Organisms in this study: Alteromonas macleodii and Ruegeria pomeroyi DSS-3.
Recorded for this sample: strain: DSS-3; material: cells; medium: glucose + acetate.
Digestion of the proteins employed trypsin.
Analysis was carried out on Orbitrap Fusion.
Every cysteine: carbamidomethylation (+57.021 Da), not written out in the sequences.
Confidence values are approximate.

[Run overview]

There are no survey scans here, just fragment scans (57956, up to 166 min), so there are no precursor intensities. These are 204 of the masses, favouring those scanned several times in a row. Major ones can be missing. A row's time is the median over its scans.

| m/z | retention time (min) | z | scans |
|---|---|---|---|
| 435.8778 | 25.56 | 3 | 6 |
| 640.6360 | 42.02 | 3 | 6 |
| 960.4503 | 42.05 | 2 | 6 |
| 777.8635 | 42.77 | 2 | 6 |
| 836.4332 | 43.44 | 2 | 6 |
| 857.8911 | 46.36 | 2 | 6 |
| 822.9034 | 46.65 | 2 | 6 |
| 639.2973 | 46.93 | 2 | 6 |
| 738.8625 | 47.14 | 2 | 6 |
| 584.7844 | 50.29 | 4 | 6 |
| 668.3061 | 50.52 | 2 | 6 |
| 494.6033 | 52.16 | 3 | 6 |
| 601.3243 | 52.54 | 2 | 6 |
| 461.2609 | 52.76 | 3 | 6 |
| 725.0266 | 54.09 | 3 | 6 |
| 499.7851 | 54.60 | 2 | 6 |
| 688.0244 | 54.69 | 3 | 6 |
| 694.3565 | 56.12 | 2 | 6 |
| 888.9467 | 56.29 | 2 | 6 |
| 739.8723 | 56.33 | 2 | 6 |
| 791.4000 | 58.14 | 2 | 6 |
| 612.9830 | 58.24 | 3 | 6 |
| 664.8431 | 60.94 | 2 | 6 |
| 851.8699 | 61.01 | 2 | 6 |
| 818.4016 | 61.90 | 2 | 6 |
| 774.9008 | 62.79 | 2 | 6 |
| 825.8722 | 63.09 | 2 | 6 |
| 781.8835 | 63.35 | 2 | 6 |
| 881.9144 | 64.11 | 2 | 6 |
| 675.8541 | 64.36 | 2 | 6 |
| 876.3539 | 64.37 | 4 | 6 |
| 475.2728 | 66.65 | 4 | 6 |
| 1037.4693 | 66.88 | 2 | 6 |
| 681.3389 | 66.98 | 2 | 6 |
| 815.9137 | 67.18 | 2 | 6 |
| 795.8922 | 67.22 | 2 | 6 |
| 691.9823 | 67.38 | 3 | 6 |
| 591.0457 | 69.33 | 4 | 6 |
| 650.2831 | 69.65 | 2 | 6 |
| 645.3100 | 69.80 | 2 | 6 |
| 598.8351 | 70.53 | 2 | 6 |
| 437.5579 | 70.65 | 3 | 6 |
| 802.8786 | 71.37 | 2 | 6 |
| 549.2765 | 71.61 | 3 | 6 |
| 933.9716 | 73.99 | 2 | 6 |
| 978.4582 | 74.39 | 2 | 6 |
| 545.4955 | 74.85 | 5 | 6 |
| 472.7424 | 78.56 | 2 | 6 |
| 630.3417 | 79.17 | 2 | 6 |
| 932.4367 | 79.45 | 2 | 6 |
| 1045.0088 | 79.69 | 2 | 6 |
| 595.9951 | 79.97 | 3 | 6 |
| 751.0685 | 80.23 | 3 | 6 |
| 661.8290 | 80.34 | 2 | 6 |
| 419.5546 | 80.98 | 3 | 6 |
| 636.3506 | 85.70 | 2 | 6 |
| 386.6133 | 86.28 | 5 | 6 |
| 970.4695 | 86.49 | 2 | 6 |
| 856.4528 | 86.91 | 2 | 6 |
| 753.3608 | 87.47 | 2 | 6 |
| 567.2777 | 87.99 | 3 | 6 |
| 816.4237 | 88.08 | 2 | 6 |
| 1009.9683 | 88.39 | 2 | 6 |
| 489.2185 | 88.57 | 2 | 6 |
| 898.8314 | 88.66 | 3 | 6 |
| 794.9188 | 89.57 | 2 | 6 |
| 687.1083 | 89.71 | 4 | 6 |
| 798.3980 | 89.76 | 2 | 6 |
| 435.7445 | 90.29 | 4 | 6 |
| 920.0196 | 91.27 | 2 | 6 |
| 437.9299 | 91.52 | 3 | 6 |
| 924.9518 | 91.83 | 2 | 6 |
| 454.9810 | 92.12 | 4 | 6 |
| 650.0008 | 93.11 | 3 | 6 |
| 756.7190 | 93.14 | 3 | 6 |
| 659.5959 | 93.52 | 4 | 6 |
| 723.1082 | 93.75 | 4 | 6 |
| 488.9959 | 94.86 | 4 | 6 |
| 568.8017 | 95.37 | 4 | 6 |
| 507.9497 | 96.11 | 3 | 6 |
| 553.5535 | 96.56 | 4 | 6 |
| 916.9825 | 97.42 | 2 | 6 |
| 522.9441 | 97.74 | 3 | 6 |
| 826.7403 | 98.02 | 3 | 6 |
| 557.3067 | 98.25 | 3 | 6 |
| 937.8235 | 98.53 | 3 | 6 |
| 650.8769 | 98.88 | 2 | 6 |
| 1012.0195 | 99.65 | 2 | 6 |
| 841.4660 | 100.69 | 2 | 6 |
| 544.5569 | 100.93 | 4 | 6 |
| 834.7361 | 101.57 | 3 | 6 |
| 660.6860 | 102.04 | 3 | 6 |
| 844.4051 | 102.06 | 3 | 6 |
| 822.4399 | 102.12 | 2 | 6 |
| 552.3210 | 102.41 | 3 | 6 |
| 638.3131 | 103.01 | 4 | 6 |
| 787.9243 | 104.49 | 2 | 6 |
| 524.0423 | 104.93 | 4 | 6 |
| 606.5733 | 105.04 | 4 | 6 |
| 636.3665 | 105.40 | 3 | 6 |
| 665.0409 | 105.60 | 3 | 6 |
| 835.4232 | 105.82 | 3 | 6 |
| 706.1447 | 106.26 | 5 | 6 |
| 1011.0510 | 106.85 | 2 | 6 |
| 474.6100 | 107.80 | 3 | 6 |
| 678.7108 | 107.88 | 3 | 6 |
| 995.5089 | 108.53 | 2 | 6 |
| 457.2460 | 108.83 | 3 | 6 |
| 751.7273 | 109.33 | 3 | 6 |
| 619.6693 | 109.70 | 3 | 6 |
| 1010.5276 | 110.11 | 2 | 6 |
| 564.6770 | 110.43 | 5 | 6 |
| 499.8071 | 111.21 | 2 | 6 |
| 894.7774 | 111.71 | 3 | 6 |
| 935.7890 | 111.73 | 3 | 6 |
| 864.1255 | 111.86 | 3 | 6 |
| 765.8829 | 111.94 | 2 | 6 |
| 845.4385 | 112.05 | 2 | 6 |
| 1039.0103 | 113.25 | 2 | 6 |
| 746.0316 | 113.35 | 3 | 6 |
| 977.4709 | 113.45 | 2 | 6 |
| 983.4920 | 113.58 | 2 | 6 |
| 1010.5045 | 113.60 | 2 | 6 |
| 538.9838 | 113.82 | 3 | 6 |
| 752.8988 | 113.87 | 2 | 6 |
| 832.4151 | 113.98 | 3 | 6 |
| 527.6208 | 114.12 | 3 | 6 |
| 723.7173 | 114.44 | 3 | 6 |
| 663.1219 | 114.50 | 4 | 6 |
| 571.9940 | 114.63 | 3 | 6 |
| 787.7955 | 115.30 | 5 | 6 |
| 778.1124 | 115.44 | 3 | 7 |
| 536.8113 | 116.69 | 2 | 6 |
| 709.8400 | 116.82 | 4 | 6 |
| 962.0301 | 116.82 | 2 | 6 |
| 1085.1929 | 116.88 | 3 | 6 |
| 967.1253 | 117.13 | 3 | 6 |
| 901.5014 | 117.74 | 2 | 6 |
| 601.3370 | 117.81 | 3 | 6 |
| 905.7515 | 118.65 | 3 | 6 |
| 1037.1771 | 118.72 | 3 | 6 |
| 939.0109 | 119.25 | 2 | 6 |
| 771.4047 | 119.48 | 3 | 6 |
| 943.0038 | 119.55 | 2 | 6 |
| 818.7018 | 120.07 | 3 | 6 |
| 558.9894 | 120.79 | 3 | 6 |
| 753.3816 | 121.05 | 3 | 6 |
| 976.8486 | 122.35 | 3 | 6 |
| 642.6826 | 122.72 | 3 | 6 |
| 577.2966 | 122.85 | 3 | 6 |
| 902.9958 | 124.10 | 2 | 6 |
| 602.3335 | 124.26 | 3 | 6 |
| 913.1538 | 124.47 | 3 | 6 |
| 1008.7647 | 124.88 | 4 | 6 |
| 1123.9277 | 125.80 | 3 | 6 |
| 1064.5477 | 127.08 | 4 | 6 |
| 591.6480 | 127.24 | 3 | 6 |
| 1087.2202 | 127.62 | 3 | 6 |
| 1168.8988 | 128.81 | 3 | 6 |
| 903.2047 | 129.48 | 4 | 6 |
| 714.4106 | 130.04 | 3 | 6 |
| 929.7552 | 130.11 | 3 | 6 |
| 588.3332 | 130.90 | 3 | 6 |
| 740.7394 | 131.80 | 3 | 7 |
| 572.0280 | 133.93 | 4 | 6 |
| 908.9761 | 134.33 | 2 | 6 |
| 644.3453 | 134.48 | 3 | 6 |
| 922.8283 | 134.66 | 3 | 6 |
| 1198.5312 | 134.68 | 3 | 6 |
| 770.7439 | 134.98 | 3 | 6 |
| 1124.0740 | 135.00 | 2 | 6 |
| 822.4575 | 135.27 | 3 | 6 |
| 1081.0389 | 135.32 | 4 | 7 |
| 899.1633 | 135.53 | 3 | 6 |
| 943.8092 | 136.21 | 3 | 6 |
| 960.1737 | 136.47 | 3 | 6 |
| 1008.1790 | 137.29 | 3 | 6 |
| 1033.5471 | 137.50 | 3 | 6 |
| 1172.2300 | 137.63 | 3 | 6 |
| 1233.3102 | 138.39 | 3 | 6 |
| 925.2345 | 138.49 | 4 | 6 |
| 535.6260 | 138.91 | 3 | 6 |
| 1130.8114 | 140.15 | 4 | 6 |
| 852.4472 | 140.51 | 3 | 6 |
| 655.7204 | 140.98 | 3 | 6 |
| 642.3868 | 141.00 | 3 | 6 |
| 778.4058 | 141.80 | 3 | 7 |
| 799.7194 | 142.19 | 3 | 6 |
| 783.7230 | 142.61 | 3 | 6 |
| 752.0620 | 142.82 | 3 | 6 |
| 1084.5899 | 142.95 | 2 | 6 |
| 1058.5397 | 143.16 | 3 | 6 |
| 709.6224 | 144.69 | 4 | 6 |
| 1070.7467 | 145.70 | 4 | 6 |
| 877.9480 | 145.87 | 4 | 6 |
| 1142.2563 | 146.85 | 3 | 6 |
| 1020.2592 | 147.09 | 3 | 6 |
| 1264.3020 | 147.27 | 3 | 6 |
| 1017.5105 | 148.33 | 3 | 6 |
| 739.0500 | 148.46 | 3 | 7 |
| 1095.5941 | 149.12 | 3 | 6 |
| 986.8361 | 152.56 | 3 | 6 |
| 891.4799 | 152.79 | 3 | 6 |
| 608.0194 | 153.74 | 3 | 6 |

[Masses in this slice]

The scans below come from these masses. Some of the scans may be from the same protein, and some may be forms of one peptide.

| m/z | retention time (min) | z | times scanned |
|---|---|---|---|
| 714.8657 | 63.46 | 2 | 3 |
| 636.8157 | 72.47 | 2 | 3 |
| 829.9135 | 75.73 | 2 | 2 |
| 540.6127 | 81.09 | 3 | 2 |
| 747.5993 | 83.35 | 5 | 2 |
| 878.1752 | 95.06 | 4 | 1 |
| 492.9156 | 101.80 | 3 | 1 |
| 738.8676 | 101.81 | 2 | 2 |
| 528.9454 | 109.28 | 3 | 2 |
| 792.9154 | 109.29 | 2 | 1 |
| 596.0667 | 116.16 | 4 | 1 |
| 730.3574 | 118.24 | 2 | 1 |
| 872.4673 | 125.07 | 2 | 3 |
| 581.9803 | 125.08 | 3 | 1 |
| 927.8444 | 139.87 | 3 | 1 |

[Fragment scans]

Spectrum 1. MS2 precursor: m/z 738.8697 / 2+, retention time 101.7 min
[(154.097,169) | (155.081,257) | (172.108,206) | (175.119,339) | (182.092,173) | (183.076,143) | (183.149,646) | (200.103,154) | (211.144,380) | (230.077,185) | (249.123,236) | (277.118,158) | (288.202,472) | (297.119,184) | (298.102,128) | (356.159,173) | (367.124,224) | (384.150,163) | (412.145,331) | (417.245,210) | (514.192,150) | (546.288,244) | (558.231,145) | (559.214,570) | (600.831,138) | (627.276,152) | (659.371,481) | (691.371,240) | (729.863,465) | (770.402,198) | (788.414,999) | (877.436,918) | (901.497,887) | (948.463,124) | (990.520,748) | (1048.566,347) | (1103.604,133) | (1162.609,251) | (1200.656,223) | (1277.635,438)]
Best hit: QADNFIELEELR
P(correct): 99%
Labelled peaks: y1 +R = 175.119 | y2 +L = 288.202 | y3 +E = 417.245 | y4 +E = 546.288 | y5 +L = 659.371 | y6 +E = 788.414 | y7 +I = 901.497 | y8 +F = 1048.566 | y9 +N = 1162.609 | y10 +D = 1277.635 | b2 +QA = 200.103 | y6-18 = 770.402 | b2-18 = 182.092 | b2-17 = 183.076 | b3-18 = 297.119 | b3-17 = 298.102 | b4-17 = 412.145 | b5-18 = 558.231 | b5-17 = 559.214 | a2 = 172.108 | p-18(2+) = 729.863 | int(DN) = 230.077
Further peaks fit a co-eluting peptide: EFPILGEASLASSR, charge 2, m/z 738.89; its peaks: b2 = 277.118 | y7 = 691.371 | y9 = 877.436 | y10 = 990.520 | y11 = 1103.604 | y12 = 1200.656

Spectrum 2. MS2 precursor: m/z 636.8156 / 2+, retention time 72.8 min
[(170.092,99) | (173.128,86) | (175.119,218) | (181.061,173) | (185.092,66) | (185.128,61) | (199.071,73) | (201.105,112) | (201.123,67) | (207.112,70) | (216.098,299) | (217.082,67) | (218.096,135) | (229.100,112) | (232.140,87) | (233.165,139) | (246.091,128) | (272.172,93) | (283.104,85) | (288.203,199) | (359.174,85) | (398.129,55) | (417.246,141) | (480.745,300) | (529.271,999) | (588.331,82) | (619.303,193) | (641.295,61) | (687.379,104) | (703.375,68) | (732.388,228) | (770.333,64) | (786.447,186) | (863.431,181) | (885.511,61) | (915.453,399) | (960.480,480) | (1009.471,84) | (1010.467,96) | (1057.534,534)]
Best hit: SQPPMISDELR
P(correct): 99%
Labelled peaks: y1 +R = 175.119 | y2 +L = 288.203 | y3 +E = 417.246 | y5 +SD = 619.303 | y6 +I = 732.388 | y7 +M = 863.431 | y8 +P = 960.480 | y8(2+) = 480.745 | y9 +P = 1057.534 | y9(2+) = 529.271 | b2 +SQ = 216.098 | b2-17 = 199.071 | int(IS-28) = 173.128 | int(PM-28) = 201.105 | int(IS) = 201.123 | int(PM) = 229.100 | int(PPMISD) = 641.295

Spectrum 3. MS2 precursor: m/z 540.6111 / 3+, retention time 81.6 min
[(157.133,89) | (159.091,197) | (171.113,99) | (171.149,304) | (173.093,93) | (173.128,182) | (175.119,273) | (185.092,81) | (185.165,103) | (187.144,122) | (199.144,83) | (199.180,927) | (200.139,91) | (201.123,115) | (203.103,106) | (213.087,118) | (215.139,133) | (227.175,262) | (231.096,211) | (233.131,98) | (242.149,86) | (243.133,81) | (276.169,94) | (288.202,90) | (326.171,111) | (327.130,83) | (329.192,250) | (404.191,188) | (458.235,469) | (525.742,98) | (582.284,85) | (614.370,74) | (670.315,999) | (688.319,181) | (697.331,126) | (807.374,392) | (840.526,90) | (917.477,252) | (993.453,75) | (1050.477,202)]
Best hit: LIETLGWHPDEGPR
P(correct): 99%
Labelled peaks: y1 +R = 175.119 | y3 +GP = 329.192 | y4 +E = 458.235 | y6 +PD = 670.315 | y7 +H = 807.374 | y7(2+) = 404.191 | y8 +W = 993.453 | y9 +G = 1050.477 | y9(2+) = 525.742 | y10(2+) +L = 582.284 | y12(2+) +ET = 697.331 | b2 +LI = 227.175 | y12-18(2+) = 688.319 | a2 = 199.180 | int(LG) = 171.113 | int(PD-28) = 185.092 | int(TL-28) = 187.144 | int(ET-28) = 203.103 | int(PD) = 213.087 | int(TL) = 215.139 | int(ET) = 231.096 | int(IE) = 243.133 | immonium W = 159.091

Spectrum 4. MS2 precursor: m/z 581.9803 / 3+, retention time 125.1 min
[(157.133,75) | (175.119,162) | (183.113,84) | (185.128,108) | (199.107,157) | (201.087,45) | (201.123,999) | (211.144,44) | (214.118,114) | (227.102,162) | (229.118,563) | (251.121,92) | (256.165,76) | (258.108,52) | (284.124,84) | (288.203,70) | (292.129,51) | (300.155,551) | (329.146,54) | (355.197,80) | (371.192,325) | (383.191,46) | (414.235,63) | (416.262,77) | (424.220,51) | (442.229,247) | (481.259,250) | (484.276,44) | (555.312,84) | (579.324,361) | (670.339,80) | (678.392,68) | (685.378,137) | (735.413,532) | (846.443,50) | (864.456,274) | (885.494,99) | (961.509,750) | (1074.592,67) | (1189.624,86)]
Best hit: DLAAALDLPEGVYQLR
P(correct): 99%
Labelled peaks: y1 +R = 175.119 | y2 +L = 288.203 | y3 +Q = 416.262 | y4 +Y = 579.324 | y5 +V = 678.392 | y6 +G = 735.413 | y7 +E = 864.456 | y8 +P = 961.509 | y8(2+) = 481.259 | y9 +L = 1074.592 | y10 +D = 1189.624 | b2 +DL = 229.118 | b3 +A = 300.155 | b4 +A = 371.192 | b5 +A = 442.229 | b6 +L = 555.312 | b7 +D = 670.339 | y7-18 = 846.443 | b5-18 = 424.220 | a2 = 201.123 | a5 = 414.235 | int(LA-28) = 157.133 | int(LA) = 185.128 | int(PE-28) = 199.107 | int(LP) = 211.144 | int(AAA) = 214.118 | int(PE) = 227.102 | int(LAA) = 256.165 | int(PEG) = 284.124 | int(YQ) = 292.129 | int(PEGV) = 383.191

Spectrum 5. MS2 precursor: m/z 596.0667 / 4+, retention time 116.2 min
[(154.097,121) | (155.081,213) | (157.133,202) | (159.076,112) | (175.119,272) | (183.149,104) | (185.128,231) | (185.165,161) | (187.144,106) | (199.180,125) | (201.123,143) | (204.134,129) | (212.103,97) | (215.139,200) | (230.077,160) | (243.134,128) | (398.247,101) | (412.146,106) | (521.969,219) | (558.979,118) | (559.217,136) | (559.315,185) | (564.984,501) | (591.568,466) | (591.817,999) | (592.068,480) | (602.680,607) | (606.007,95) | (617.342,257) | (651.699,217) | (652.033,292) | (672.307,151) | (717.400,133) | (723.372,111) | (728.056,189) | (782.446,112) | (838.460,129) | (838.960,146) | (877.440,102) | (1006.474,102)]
Best hit: QADNFIELEELREVIGRPPR
P(correct): 60%
Labelled peaks: y1 +R = 175.119 | y10(3+) = 398.247 | y13(2+) +LEE = 782.446 | y13(3+) = 521.969 | y14(3+) +E = 564.984 | y15(3+) +I = 602.680 | y16(3+) +F = 651.699 | y18(3+) +DN = 728.056 | y12-17(2+) = 717.400 | y14-17(2+) = 838.460 | b4-17 = 412.146 | b5-17 = 559.217 | p-18(4+) = 591.568 | p-17(4+) = 591.817 | int(IE-28) = 215.139 | int(DN) = 230.077 | int(IE) = 243.134 | p-17(4+)+i = 592.068 | y16(3+)+i = 652.033 | y14-17(2+)+i = 838.960

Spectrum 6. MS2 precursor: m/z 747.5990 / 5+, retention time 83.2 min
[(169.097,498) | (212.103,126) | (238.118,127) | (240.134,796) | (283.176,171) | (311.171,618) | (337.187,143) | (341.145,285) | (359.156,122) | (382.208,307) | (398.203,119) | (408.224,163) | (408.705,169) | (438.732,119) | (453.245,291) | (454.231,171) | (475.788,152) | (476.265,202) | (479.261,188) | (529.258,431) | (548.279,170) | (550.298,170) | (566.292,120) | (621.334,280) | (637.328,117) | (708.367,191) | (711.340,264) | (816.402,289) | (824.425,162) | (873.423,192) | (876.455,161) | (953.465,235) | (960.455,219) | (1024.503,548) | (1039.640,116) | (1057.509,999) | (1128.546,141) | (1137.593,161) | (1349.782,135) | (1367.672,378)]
Best hit: unidentified
Several fragments fit a peptide of similar m/z: DAATIAEIYSTQGR, charge 2, m/z 748.37; its peaks: b4 = 359.156 | y5 = 548.279 | y6 = 711.340 | y7 = 824.425 | y8 = 953.465 | y9 = 1024.503 | y10 = 1137.593

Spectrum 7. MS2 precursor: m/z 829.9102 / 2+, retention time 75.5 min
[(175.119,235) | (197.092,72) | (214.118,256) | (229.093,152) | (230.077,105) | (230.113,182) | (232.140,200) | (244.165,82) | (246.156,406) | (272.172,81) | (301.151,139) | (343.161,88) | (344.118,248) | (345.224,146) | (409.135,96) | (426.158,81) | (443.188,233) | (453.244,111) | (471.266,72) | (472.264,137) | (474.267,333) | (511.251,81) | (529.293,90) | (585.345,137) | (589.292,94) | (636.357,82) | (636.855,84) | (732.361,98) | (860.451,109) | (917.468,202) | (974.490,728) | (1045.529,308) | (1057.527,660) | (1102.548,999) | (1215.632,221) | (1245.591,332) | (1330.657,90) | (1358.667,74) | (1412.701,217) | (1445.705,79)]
Best hit: SAAALGMPLDQTEAQR
P(correct): 90%
Labelled peaks: y1 +R = 175.119 | y6 = 732.361 | y9 +PLD = 1057.527 | y11 +GM = 1245.591 | y12 +L = 1358.667 | b3 +SAA = 230.113 | b4 +A = 301.151 | b6-18 = 453.244
Further peaks fit a co-eluting peptide: VNNDLGAGGGTLDEIGR, charge 2, m/z 829.41; its peaks: b2 = 214.118 | y2 = 232.140 | y3 = 345.224 | b4 = 443.188 | y4 = 474.267 | y5 = 589.292 | y8 = 860.451 | y9 = 917.468 | y10 = 974.490 | y11 = 1045.529 | y12 = 1102.548 | y13 = 1215.632 | y14 = 1330.657

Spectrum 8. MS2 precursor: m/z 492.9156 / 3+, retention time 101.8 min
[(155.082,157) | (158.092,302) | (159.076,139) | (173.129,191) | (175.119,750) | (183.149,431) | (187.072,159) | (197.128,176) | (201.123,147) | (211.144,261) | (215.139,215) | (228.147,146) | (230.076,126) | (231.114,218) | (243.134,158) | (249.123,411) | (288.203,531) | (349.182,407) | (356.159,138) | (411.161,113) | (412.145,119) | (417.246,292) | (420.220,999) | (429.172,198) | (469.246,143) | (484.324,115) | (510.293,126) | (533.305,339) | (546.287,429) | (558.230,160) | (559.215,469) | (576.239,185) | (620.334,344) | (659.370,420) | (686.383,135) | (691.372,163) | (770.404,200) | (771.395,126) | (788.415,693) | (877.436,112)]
The same neutral mass as scan 1, at another charge and at about the same time. The peaks in common include scan 1's y1, y2, y3, y4, y5 and y6.
Best hit: QADNFIELEELR
P(correct): 99%
Labelled peaks: y1 +R = 175.119 | y2 +L = 288.203 | y3 +E = 417.246 | y4 +E = 546.287 | y5 +L = 659.370 | y6 +E = 788.415 | b4 = 429.172 | b5 +F = 576.239 | y1-17 = 158.092 | y6-18 = 770.404 | y6-17 = 771.395 | b4-18 = 411.161 | b4-17 = 412.145 | b5-18 = 558.230 | b5-17 = 559.215 | int(AD-28) = 159.076 | int(AD) = 187.072 | int(IE-28) = 215.139 | int(DN) = 230.076 | int(IE) = 243.134

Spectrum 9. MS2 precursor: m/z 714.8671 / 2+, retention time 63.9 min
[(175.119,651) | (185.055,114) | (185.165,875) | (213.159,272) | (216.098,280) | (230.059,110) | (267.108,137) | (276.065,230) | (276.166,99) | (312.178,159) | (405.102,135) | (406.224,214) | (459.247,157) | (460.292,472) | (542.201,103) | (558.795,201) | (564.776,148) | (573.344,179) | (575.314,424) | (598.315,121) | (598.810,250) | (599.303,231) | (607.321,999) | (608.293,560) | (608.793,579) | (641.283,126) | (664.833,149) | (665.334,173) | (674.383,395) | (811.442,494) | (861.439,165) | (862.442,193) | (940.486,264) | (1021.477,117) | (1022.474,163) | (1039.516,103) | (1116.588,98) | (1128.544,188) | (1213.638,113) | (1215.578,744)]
Best hit: VISGMEHVDAITR via the M+1 peak
P(correct): 90%
Labelled peaks: y1 +R = 175.119 | y2 +T = 276.166 | y4 +AI = 460.292 | y5 +D = 575.314 | y6 +V = 674.383 | y7 +H = 811.442 | y7(2+) = 406.224 | y8 +E = 940.486 | y10 +GM = 1128.544 | y10(2+) = 564.776 | y11 +S = 1215.578 | y11(2+) = 608.293 | y12(2+) +I = 664.833 | b2 +VI = 213.159 | b10-18 = 1021.477 | a2 = 185.165 | int(EH) = 267.108 | y11(2+)+i = 608.793 | y12(2+)+i = 665.334 | b10-18+i = 1022.474

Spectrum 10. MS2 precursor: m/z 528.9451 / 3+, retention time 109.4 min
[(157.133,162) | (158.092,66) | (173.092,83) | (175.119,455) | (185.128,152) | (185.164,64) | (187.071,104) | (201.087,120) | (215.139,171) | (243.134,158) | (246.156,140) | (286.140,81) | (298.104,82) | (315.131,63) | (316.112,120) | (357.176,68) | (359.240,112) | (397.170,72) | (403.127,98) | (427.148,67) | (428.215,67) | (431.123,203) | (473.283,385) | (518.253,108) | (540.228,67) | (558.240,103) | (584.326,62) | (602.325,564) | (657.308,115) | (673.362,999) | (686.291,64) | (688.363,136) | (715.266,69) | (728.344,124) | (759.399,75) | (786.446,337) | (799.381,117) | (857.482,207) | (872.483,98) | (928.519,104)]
Best hit: IEEGEVAALAENLAR
P(correct): 99%
Labelled peaks: y1 +R = 175.119 | y2 +A = 246.156 | y3 +L = 359.240 | y4 +N = 473.283 | y5 +E = 602.325 | y6 +A = 673.362 | y7 +L = 786.446 | y8 +A = 857.482 | y9 +A = 928.519 | b2 +IE = 243.134 | b5 +EGE = 558.240 | b6 +V = 657.308 | b7 +A = 728.344 | b8 +A = 799.381 | y1-17 = 158.092 | b5-18 = 540.228 | a2 = 215.139 | int(AL-28) = 157.133 | int(AE-28) = 173.092 | int(AL) = 185.128 | int(EG) = 187.071 | int(AE) = 201.087 | int(GEV) = 286.140 | int(EEG-18) = 298.104 | int(AEN) = 315.131 | int(EEG) = 316.112 | int(ENL) = 357.176 | int(LAEN) = 428.215

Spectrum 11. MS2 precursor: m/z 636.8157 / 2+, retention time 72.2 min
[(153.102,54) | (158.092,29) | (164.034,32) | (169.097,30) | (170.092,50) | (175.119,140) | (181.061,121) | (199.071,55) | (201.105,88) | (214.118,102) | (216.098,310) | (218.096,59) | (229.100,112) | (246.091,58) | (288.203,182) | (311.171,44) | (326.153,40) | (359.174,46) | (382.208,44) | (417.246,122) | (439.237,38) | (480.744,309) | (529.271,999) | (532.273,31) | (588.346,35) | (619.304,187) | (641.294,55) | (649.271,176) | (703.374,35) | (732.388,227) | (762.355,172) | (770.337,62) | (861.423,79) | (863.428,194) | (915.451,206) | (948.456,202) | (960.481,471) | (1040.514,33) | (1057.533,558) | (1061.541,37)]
The same precursor as scan 2. Shared peaks include scan 2's y3, y5, y6, y7, y8, y8(2+), y9 and y9(2+).
Best hit: SQPPMISDELR
P(correct): 99%
Labelled peaks: y1 +R = 175.119 | y2 +L = 288.203 | y3 +E = 417.246 | y4 +D = 532.273 | y5 +S = 619.304 | y6 +I = 732.388 | y7 +M = 863.428 | y8 +P = 960.481 | y8(2+) = 480.744 | y9 +P = 1057.533 | y9(2+) = 529.271 | b2 +SQ = 216.098 | y1-17 = 158.092 | y9-17 = 1040.514 | b2-17 = 199.071 | int(PM-28) = 201.105 | int(PM) = 229.100 | int(PPM) = 326.153 | int(PPMI) = 439.237 | int(PPMISD) = 641.294

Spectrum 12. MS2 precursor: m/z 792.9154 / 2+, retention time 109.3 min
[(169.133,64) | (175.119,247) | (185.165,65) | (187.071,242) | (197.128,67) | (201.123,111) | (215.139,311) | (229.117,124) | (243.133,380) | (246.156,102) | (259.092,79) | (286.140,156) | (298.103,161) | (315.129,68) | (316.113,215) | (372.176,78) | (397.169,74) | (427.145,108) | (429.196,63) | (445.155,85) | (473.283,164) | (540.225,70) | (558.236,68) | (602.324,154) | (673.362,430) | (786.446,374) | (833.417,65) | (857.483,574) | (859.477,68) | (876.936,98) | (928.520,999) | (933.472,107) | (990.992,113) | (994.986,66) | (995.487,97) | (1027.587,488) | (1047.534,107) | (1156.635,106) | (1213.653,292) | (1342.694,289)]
The same neutral mass as scan 10, in a different charge state and at about the same time. Recurring here: that scan's y1, y2, y4, y5, y6, y7, y8 and y9.
Best hit: IEEGEVAALAENLAR
P(correct): 99%
Labelled peaks: y1 +R = 175.119 | y2 +A = 246.156 | y4 +NL = 473.283 | y5 +E = 602.324 | y6 +A = 673.362 | y7 +L = 786.446 | y8 +A = 857.483 | y9 +A = 928.520 | y10 +V = 1027.587 | y11 +E = 1156.635 | y12 +G = 1213.653 | y13 +E = 1342.694 | b2 +IE = 243.133 | b3 +E = 372.176 | b4 +G = 429.196 | b5 +E = 558.236 | b5-18 = 540.225 | a2 = 215.139 | int(EG) = 187.071 | int(EV-28) = 201.123 | int(EV) = 229.117 | int(EE) = 259.092 | int(GEV) = 286.140 | int(EEG-18) = 298.103 | int(AEN) = 315.129 | int(EEG) = 316.113 | int(EEGE) = 445.155

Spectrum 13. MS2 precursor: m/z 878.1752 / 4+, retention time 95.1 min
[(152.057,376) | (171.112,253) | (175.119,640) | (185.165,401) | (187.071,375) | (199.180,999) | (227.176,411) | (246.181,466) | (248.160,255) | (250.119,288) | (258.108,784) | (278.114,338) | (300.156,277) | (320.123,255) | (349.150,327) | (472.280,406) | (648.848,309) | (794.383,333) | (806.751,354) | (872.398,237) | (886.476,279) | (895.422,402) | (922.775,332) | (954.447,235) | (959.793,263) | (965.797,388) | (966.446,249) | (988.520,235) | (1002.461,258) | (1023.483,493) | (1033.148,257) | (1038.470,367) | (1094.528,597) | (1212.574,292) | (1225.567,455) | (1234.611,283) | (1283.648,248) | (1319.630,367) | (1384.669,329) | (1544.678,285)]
Best hit: no reliable match

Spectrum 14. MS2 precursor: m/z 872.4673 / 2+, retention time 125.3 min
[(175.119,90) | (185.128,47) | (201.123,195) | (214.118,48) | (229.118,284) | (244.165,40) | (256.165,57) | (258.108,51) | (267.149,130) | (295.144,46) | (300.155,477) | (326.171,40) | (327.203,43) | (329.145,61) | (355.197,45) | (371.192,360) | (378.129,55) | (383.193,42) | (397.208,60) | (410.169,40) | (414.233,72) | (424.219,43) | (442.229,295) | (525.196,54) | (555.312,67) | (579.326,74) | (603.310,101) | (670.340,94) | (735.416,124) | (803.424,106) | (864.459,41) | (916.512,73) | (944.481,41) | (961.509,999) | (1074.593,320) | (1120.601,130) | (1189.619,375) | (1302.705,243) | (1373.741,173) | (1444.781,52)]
The same neutral mass as scan 4, at another charge and at about the same time. The peaks in common include that scan's b7, y1, y4, y6, y7, y8, y9 and y10.
Best hit: DLAAALDLPEGVYQLR
P(correct): 99%
Labelled peaks: y1 +R = 175.119 | y4 +YQL = 579.326 | y6 +GV = 735.416 | y7 +E = 864.459 | y8 +P = 961.509 | y9 +L = 1074.593 | y10 +D = 1189.619 | y11 +L = 1302.705 | y12 +A = 1373.741 | y13 +A = 1444.781 | b2 +DL = 229.118 | b3 +A = 300.155 | b4 +A = 371.192 | b5 +A = 442.229 | b6 +L = 555.312 | b7 +D = 670.340 | y8-17 = 944.481 | b5-18 = 424.219 | a2 = 201.123 | a5 = 414.233 | int(LA) = 185.128 | int(AAA) = 214.118 | int(LAA) = 256.165 | int(DLP) = 326.171 | int(LAAA) = 327.203 | int(PEGV) = 383.193 | int(LPEG) = 397.208

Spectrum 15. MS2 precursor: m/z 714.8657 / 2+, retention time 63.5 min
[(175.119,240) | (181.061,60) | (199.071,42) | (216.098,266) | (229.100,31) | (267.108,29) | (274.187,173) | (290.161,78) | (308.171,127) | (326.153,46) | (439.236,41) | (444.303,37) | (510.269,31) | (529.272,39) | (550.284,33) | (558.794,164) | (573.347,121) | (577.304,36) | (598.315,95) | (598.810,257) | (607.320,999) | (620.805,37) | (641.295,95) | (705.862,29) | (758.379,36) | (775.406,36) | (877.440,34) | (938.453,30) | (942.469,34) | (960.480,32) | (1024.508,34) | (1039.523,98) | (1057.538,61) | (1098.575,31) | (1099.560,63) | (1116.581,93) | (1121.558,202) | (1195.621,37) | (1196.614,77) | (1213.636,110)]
Compared with scan 11, this peptide measures about 156.10 Da heavier. The peaks in common include scan 11's b2 and y1. Moved by the same mass, divided by the ion's charge: scan 11's y2 to 444.303 (y3 here), y3 to 573.347 (y4 here), y5 to 775.406 (y6 here), y8 to 1116.581 (y9 here), y8(2+) to 558.794 (y9(2+) here).
Best hit: SQPPMISDELRR
P(correct): 99%
Labelled peaks: y1 +R = 175.119 | y3 +LR = 444.303 | y4 +E = 573.347 | y6 +SD = 775.406 | y8(2+) +MI = 510.269 | y9 +P = 1116.581 | y9(2+) = 558.794 | y10 +P = 1213.636 | y10(2+) = 607.320 | b2 +SQ = 216.098 | y6-17 = 758.379 | y9-18 = 1098.575 | y9-17 = 1099.560 | y9-17(2+) = 550.284 | y10-18 = 1195.621 | y10-17 = 1196.614 | y10-18(2+) = 598.315 | y10-17(2+) = 598.810 | b2-17 = 199.071 | p-18(2+) = 705.862 | int(PM) = 229.100 | int(PPM) = 326.153 | int(PPMI) = 439.236 | int(PPMISD) = 641.295
Further peaks fit a co-eluting peptide: AVHPFSSGSGLDVR, charge 2, m/z 714.86; its peaks: y2 = 274.187 | b3 = 308.171 | y9 = 877.440 | y10 = 1024.508 | y11 = 1121.558

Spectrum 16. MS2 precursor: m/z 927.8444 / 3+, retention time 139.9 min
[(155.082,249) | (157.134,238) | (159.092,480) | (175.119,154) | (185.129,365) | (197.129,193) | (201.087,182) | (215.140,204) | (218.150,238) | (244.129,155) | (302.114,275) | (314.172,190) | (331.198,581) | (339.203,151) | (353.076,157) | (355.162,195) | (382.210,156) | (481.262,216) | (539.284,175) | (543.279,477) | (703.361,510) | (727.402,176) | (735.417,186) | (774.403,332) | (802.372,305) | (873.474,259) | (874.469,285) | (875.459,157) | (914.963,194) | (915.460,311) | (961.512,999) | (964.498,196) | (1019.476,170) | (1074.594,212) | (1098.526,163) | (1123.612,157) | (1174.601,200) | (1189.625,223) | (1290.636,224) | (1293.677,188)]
Relative to scan 14, the neutral mass is about 1037.59 Da heavier. Shared peaks include scan 14's y1, y6, y8, y9 and y10.
Best hit: ITLSPEQLRDLAAALDLPEGVYQLR
P(correct): 90%
Labelled peaks: y1 +R = 175.119 | y6 = 735.417 | y8 +PE = 961.512 | y8(2+) = 481.262 | y9 +L = 1074.594 | y10 +D = 1189.625 | b2 +IT = 215.140 | b2-18 = 197.129 | int(PEQ) = 355.162
Further peaks fit a co-eluting peptide: LAEATAALIVGLADGYEHIVAPATTDAK, charge 3, m/z 927.83; its peaks: b2 = 185.129 | y2 = 218.150 | b3 = 314.172 | y7 = 703.361 | y8 = 774.403 | y9 = 873.474 | y11 = 1123.612

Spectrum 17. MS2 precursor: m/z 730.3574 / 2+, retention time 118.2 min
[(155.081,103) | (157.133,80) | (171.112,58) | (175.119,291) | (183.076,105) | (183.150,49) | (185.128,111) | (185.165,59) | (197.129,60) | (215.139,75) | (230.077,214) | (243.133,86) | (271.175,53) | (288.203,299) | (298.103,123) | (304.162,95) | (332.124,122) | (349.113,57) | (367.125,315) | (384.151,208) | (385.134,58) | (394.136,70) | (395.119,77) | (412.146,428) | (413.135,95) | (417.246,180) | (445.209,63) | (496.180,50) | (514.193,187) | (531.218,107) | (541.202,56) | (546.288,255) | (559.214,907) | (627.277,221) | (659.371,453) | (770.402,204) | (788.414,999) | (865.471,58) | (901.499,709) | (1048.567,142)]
Relative to scan 1, the neutral mass is about 17.02 Da lighter. Recurring here: scan 1's y1, y2, y3, y4, y5, y6, y7 and y8. Shifted by that mass: that scan's b2 to 183.076.
Best hit: [Gln->pyro-Glu]-QADNFIELEELR
P(correct): 99%
Labelled peaks: y1 +R = 175.119 | y2 +L = 288.203 | y3 +E = 417.246 | y4 +E = 546.288 | y5 +L = 659.371 | y6 +E = 788.414 | y7 +I = 901.499 | y8 +F = 1048.567 | b2 +[Gln->pyro-Glu]-QA = 183.076 | b3 +D = 298.103 | b4 +N = 412.146 | b5 +F = 559.214 | y2-17 = 271.175 | y6-18 = 770.402 | b4-18 = 394.136 | b4-17 = 395.119 | b5-18 = 541.202 | a2 = 155.081 | a4 = 384.151 | a5 = 531.218 | int(IE-28) = 215.139 | int(DN) = 230.077 | int(IE) = 243.133

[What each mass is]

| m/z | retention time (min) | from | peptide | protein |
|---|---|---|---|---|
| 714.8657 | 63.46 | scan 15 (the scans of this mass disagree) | SQPPMISDELRR | NYN domain-containing protein (Q5LNJ8) |
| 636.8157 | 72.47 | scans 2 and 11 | SQPPMISDELR | NYN domain-containing protein (Q5LNJ8) |
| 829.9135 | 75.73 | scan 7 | SAAALGMPLDQTEAQR | Probable branched-chain-amino-acid aminotransferase (Q5LUX7) |
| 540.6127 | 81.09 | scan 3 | LIETLGWHPDEGPR | Probable branched-chain-amino-acid aminotransferase (Q5LUX7) |
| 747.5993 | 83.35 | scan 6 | unknown | - |
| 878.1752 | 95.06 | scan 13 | unknown | - |
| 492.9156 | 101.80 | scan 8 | QADNFIELEELR | NYN domain-containing protein (Q5LNJ8) |
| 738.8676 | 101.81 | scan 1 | QADNFIELEELR | NYN domain-containing protein (Q5LNJ8) |
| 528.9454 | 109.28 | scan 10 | IEEGEVAALAENLAR | Uncharacterized protein (Q5LSG3) |
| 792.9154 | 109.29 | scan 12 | IEEGEVAALAENLAR | Uncharacterized protein (Q5LSG3) |
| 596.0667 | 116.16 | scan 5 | QADNFIELEELREVIGRPPR (uncertain) | NYN domain-containing protein (Q5LNJ8), if the peptide is right |
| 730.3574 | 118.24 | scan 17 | [Gln->pyro-Glu]-QADNFIELEELR | NYN domain-containing protein (Q5LNJ8) |
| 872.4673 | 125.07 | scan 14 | DLAAALDLPEGVYQLR | Phosphomannomutase (Q5LUW4) |
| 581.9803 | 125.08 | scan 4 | DLAAALDLPEGVYQLR | Phosphomannomutase (Q5LUW4) |
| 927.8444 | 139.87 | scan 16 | ITLSPEQLRDLAAALDLPEGVYQLR | Phosphomannomutase (Q5LUW4) |

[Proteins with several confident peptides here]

- Scans 1, 2, 8, 11, 15 and 17: 3 peptides of NYN domain-containing protein (SPO3206, Q5LNJ8). These scans cover residues 145-168 of its 190 residues. Scan 5 may belong here too.
- Scans 3 and 7: 2 peptides of Probable branched-chain-amino-acid aminotransferase (SPO0925, Q5LUX7). These scans cover residues 15-28 and 40-55 of its 215 residues.
- Scans 4, 14 and 16: 2 peptides of Phosphomannomutase (SPO0938, Q5LUW4). These scans cover residues 61-85 of its 89 residues.